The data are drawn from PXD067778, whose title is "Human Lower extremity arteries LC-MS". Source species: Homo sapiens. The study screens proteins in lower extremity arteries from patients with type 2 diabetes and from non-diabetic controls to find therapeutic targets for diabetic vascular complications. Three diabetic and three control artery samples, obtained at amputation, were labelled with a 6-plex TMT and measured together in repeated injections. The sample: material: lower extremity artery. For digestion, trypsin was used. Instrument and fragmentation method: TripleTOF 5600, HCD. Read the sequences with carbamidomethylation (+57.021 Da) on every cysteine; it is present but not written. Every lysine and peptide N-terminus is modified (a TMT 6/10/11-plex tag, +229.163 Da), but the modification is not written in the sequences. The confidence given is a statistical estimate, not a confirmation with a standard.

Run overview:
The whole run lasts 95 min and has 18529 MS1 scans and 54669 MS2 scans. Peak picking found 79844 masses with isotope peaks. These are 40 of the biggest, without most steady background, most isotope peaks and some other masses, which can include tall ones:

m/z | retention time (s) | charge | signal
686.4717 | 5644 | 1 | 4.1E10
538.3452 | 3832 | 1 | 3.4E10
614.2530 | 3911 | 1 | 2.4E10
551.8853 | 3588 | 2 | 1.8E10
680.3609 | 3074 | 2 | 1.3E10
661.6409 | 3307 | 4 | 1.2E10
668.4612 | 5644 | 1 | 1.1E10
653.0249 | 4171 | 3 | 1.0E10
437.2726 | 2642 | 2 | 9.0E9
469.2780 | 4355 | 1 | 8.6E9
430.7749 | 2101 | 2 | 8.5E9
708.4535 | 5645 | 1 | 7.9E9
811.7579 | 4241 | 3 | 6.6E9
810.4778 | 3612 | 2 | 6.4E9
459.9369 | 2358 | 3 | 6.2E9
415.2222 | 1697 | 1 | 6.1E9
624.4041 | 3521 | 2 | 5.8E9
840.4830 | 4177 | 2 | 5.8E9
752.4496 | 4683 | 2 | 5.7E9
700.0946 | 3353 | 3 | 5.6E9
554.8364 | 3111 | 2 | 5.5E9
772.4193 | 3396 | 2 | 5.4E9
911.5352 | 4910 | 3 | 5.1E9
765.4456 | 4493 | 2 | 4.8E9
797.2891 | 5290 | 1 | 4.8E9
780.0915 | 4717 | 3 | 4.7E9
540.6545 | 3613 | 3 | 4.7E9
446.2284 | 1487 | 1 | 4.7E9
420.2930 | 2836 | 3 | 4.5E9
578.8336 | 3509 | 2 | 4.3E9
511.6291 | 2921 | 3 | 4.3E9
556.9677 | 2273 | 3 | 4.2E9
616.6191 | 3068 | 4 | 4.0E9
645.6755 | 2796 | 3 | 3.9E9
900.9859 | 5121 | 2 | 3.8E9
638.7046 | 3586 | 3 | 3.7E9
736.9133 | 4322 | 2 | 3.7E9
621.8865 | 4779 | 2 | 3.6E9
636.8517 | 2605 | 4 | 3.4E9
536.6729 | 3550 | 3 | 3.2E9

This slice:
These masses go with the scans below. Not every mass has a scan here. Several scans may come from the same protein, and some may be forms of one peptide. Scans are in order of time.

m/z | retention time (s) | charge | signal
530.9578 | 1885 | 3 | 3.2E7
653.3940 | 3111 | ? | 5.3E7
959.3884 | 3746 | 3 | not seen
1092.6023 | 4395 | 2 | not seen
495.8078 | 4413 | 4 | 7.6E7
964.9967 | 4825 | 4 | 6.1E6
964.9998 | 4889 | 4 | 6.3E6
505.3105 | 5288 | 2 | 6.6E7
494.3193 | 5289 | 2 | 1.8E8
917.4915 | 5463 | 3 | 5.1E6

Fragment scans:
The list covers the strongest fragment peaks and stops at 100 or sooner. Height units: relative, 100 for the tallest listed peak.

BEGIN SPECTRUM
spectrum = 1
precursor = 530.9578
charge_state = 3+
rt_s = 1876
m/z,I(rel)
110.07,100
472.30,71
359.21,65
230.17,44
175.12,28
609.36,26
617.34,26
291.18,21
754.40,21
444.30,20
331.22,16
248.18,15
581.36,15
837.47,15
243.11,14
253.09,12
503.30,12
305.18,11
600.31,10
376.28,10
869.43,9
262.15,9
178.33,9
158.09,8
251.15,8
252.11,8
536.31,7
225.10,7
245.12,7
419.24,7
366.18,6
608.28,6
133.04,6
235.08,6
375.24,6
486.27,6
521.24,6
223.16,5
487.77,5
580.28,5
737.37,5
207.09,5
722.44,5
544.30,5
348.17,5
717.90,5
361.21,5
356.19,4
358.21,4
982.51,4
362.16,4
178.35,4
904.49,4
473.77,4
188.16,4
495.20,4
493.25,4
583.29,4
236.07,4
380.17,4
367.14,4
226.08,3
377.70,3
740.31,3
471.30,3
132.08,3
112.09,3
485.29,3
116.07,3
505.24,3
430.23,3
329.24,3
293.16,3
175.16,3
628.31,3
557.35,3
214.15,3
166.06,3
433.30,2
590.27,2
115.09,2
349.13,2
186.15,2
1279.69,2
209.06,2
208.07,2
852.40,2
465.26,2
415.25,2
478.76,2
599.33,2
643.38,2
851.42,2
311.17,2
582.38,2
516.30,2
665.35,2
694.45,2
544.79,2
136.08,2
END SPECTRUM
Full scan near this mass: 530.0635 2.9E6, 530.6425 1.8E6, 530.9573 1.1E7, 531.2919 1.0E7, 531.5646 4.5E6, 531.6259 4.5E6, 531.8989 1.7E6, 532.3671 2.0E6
Possible sequences: {"ELHLDHNQISR": "confident, 99%"}
From: Fibromodulin (FMOD, Q06828)
Peak labels: immonium H (110.07); immonium R-NH3 (112.09); y1-NH3 (158.09); y1 (175.12); internal-LH-CO (223.16); internal-DH-CO (225.10); cleaved tag (230.17); internal-NQ (243.11); y2-NH3 (245.12); internal-LH (251.15); internal-HN (252.11); internal-DH (253.09); y2 (262.15); b3(2+) (305.18); a1 (331.22); internal-NQI (356.19); y3-NH3 (358.21); b1 (359.21); internal-HLD (366.18); internal-DHN (367.14); y3 (375.24); y6(2+) (377.70); internal-HNQ (380.17); b5(2+) (419.24); a2 (444.30); b2 (472.30); b6-H2O(2+) (478.76); y4-H2O (485.29); y4-NH3 (486.27); b6(2+) (487.77); internal-HNQI (493.25); internal-DHNQ (495.20); y4 (503.30); b7(2+) (544.79); a3 (581.36); y5-H2O (599.33); y5-NH3 (600.31); b3 (609.36); y5 (617.34); a4 (694.45); b4 (722.44); y6-NH3 (737.37); y6 (754.40); b5 (837.47); y7-H2O (851.42); y7-NH3 (852.40); y7 (869.43); y8 (982.51)

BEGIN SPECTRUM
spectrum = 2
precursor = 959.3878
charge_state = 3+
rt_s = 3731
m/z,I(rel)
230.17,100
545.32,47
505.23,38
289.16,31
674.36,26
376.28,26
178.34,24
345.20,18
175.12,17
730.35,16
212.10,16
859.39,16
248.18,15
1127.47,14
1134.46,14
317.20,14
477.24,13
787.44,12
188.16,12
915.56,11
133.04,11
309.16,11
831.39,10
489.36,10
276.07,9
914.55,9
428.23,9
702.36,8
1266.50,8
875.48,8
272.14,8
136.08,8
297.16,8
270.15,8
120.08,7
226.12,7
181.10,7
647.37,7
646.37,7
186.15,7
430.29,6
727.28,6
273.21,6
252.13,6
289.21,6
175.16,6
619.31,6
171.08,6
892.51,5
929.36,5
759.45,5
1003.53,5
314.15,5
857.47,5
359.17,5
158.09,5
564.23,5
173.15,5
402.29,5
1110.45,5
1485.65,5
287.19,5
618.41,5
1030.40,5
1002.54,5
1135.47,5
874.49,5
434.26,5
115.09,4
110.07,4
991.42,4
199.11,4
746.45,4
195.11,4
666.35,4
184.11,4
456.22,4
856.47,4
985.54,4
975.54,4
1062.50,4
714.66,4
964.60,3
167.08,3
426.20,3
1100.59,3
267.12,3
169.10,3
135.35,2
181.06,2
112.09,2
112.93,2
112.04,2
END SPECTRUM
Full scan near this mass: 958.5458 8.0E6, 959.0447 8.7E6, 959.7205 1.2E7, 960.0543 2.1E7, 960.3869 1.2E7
Possible sequences: {"DCPQECDCPPNFPTAMYCDNR": "confident, 99%"}
From: Fibromodulin (FMOD, Q06828)
Peak labels: immonium R-NH3 (112.09); immonium F (120.08); immonium C(cam) (133.04); immonium Y (136.08); y1-NH3 (158.09); y1 (175.12); cleaved tag (230.17); internal-PTA-H2O (252.13); internal-PTA (270.15); y2-NH3 (272.14); y2 (289.16); internal-PPN (309.16); a1 (317.20); b1 (345.20); a2 (477.24); b2 (505.23); y9(2+) (564.23); y5 (727.28); b4 (730.35); a5 (831.39); b5 (859.39); y7 (929.36); y8 (1030.40); y9-NH3 (1110.45); y9 (1127.47); b7 (1134.46); y20(2+) (1266.50); y12 (1485.65)

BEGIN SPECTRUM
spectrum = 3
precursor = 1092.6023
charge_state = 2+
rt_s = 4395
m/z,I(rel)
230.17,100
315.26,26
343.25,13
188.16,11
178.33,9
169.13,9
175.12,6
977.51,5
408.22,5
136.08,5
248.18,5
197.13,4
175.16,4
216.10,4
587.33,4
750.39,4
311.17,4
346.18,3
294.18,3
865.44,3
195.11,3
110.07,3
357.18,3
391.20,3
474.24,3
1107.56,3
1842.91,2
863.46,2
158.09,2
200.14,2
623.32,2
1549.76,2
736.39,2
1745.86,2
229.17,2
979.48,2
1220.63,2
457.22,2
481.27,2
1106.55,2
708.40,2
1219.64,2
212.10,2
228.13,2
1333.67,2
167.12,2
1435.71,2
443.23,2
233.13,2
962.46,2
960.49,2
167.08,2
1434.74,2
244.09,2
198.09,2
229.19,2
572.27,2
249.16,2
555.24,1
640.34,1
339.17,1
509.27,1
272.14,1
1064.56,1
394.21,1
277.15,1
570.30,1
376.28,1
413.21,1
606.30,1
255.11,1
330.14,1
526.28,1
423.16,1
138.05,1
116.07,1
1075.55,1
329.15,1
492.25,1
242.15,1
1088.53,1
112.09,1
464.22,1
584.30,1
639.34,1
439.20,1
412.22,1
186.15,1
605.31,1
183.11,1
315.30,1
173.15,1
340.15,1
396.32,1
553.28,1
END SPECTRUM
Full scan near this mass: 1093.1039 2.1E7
Possible sequences: {"IPPVNTNLENLYLQGNR": "confident, 99%"}
From: Fibromodulin (FMOD, Q06828)
Peak labels: immonium R-NH3 (112.09); immonium Y (136.08); y1-NH3 (158.09); y1 (175.12); cleaved tag (230.17); y2-NH3 (272.14); internal-PPV (294.18); internal-PVN (311.17); a1 (315.26); y3-NH3 (329.15); internal-NTN (330.14); b1 (343.25); y3 (346.18); internal-NLE (357.18); internal-NLY (391.20); internal-PPVN (408.22); internal-PVNT (412.22); internal-LQGN (413.21); internal-NTNL (443.23); y4-NH3 (457.22); y4 (474.24); internal-PPVNT (509.27); y5-NH3 (570.30); y5 (587.33); internal-PPVNTN (623.32); internal-PVNTNL (639.34); y6 (750.39); y7 (863.46); y8-NH3 (960.49); y8 (977.51); y9 (1106.55); y9 M+1 (1107.56); y10 (1219.64); y11 (1333.67); y12 (1434.74)

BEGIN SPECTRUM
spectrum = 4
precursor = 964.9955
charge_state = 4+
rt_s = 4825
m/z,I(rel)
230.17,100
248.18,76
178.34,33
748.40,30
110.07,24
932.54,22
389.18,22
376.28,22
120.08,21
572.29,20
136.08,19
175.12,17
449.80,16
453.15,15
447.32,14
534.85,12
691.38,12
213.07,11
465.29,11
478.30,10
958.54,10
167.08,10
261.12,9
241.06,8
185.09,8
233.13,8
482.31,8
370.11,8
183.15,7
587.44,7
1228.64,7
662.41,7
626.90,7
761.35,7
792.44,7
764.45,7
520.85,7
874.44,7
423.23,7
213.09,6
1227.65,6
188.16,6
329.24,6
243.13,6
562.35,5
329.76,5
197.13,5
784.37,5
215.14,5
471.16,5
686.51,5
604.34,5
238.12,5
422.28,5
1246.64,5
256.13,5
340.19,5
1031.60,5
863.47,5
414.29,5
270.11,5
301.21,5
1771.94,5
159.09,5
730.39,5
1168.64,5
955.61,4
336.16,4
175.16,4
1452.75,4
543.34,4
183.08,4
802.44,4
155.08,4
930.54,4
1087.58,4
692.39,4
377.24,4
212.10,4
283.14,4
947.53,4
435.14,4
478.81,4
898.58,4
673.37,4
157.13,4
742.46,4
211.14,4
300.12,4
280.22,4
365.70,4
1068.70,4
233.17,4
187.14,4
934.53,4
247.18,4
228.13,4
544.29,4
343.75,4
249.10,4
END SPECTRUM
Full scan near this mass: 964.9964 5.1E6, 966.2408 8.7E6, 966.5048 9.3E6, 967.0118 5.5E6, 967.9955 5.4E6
Possible sequences: {"KVPDGLPSALEQLYM(ox)EHNNVYTVPDSYFR": "fairly confident, 90%"}
From: Fibromodulin (FMOD, Q06828)
Peak labels: immonium H (110.07); immonium F (120.08); immonium Y (136.08); y1 (175.12); cleaved tag (230.17); internal-PSA-H2O (238.12); y3(2+) (243.13); internal-PSA (256.13); internal-PDG (270.11); internal-PDS (300.12); b2(2+) (343.75); b4(2+) (449.80); b5(2+) (478.30); b6(2+) (534.85); y4 (572.29); b1 (587.44); b8(2+) (626.90); b9(2+) (662.41); b2 (686.51); y6 (784.37); b4 (898.58); b5 (955.61); b6 (1068.70); y10 (1246.64)

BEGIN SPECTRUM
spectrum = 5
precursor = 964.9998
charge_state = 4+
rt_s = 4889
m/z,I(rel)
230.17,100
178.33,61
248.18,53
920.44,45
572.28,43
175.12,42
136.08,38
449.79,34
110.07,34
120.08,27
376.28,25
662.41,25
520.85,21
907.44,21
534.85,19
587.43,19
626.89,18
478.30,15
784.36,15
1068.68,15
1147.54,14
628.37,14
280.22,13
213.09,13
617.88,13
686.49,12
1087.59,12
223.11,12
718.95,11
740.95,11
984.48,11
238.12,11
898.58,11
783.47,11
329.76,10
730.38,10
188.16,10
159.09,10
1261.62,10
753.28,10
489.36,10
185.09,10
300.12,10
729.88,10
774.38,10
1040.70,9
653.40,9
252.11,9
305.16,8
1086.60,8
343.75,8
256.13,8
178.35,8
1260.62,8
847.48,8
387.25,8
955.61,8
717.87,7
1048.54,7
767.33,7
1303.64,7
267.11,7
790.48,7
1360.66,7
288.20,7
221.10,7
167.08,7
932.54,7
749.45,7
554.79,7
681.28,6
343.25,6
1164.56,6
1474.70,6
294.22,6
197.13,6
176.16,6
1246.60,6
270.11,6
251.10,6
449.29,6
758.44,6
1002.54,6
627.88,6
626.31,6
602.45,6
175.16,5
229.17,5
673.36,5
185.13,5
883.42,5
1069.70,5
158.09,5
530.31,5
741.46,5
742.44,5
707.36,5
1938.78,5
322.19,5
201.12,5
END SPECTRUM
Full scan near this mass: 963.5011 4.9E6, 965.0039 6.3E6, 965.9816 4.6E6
The same precursor as scan 4. Recurring here: that scan's b5(2+), b6, b6(2+), b8(2+), b9(2+), y1, y4 and y6.
Possible sequences: {"KVPDGLPSALEQLYM(ox)EHNNVYTVPDSYFR": "confident, 99%"}
From: Fibromodulin (FMOD, Q06828)
Peak labels: immonium H (110.07); immonium F (120.08); immonium Y (136.08); y1-NH3 (158.09); y1 (175.12); cleaved tag (230.17); internal-PSA-H2O (238.12); internal-PSA (256.13); internal-PDG (270.11); b1(2+) (294.22); internal-PDS (300.12); y2-NH3 (305.16); y2 (322.19); b2(2+) (343.75); b4(2+) (449.79); b5(2+) (478.30); b6(2+) (534.85); y4 (572.28); b1 (587.43); b8-H2O(2+) (617.88); internal-PSALEQ (626.31); b8(2+) (626.89); b9-H2O(2+) (653.40); b9(2+) (662.41); b2 (686.49); b10(2+) (718.95); y6-NH3 (767.33); b11(2+) (783.47); y6 (784.36); b4 (898.58); b5 (955.61); y8 (984.48); a6 (1040.70); b6 (1068.68); y9 (1147.54); y10 (1246.60); y11 (1360.66); y12 (1474.70)

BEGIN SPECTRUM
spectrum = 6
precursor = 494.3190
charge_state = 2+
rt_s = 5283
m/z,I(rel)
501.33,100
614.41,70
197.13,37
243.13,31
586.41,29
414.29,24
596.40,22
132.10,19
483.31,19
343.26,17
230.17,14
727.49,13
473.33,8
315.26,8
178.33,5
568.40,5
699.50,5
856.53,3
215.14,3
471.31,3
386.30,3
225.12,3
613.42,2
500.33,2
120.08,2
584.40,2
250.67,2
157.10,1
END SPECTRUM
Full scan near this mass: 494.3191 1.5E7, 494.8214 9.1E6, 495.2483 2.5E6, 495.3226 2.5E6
Possible sequences: {"LASLIEI": "confident, 99%"}
From: Fibromodulin (FMOD, Q06828) (or a close relative)
Peak labels: y1 (132.10); cleaved tag (230.17); y2-H2O (243.13); a1 (315.26); b1 (343.26); a2 (386.30); b2 (414.29); a3 (473.33); b3-H2O (483.31); b3 (501.33); a4 (586.41); b4-H2O (596.40); b4 (614.41); a5 (699.50); b5 (727.49); b6 (856.53)

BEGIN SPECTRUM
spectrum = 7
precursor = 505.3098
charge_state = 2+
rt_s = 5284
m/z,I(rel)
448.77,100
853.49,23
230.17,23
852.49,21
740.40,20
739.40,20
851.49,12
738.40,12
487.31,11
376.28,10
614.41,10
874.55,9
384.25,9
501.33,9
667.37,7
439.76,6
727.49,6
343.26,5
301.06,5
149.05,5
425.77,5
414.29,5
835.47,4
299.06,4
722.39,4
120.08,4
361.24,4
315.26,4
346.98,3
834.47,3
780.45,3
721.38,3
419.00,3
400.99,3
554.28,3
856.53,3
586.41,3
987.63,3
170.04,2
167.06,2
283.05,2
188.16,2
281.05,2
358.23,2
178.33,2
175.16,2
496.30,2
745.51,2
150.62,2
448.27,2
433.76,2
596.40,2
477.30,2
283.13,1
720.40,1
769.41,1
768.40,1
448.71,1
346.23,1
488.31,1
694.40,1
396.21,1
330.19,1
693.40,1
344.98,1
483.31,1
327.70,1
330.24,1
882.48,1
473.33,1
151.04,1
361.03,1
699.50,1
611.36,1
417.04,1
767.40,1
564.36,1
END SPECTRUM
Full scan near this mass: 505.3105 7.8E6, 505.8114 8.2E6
Possible sequences: {"LASLIEI with a sodium ion in place of a proton (+21.982 Da) (unlocalised)": "tentative, 40%"}
From: Fibromodulin (FMOD, Q06828) (or a close relative), if the peptide is right
Peak labels: cleaved tag (230.17); y2 (283.13); a1 (315.26); b1 (343.26); y3 (396.21); b2 (414.29); a3 (473.33); b3-H2O (483.31); precursor-H2O(2+) (496.30); b3 (501.33); a4 (586.41); b4-H2O (596.40); b4 (614.41); y6 (667.37); a5 (699.50); b5 (727.49)

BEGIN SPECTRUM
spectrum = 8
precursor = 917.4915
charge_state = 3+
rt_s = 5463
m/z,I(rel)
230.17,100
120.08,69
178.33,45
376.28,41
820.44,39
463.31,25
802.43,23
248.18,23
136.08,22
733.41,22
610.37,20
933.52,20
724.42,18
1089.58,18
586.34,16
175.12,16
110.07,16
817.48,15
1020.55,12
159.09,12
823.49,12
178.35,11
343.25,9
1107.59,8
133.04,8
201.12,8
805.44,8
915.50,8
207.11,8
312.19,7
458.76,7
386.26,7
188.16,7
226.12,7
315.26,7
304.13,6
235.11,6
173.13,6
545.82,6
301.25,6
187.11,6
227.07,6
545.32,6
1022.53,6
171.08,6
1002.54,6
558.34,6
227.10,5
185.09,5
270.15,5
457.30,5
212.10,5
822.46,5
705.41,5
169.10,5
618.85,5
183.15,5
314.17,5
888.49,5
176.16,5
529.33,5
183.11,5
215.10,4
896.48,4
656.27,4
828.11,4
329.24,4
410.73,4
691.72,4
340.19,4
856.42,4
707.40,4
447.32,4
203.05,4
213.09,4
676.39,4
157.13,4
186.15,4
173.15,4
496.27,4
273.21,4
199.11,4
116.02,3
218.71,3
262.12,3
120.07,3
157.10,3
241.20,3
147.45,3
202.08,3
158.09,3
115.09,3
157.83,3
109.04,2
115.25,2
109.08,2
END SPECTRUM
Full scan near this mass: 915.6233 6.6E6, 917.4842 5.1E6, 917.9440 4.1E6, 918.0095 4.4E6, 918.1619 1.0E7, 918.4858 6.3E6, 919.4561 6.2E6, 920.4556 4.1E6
Possible sequences: {"INEFSISSFCTVVDVVNFSK": "confident, 99%"}
From: Fibromodulin (FMOD, Q06828)
Peak labels: immonium F (120.08); immonium C(cam) (133.04); internal-SI-CO (173.13); internal-SI-H2O (183.11); internal-VD-CO (187.11); internal-SI (201.12); internal-FS-CO (207.11); internal-VD (215.10); cleaved tag (230.17); internal-FS (235.11); internal-NF (262.12); internal-VVD (314.17); a1 (315.26); b1 (343.25); y1 (376.28); b2 (457.30); y2 (463.31); a3 (558.34); b3 (586.34); y3 (610.37); a4 (705.41); y4 (724.42); b4 (733.41); b5-H2O (802.43); b5 (820.44); y5 (823.49); b6 (933.52); b7-H2O (1002.54); b8-H2O (1089.58); b8 (1107.59)

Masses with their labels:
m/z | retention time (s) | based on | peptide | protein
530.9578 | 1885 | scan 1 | ELHLDHNQISR | FMOD
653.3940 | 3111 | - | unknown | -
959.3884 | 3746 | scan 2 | DCPQECDCPPNFPTAMYCDNR | FMOD
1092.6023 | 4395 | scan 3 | IPPVNTNLENLYLQGNR | FMOD
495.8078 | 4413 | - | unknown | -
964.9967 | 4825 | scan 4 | KVPDGLPSALEQLYM(ox)EHNNVYTVPDSYFR | FMOD
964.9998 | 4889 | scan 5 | KVPDGLPSALEQLYM(ox)EHNNVYTVPDSYFR | FMOD
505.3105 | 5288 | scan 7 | LASLIEI with a sodium ion in place of a proton (+21.982 Da); the site is not settled (only a guess) | FMOD (or a close relative), if the peptide is right
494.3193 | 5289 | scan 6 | LASLIEI | FMOD (or a close relative)
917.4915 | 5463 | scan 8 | INEFSISSFCTVVDVVNFSK | FMOD

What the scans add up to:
- Scans 1, 2, 3, 4, 5, 6 and 8: 6 peptides of Fibromodulin (FMOD, Q06828). These scans cover residues 75-95, 180-190, 237-265, 308-344 and 370-376 of its 376 residues. 1 of the peptides could also come from a close relative. Scan 7 may belong here too.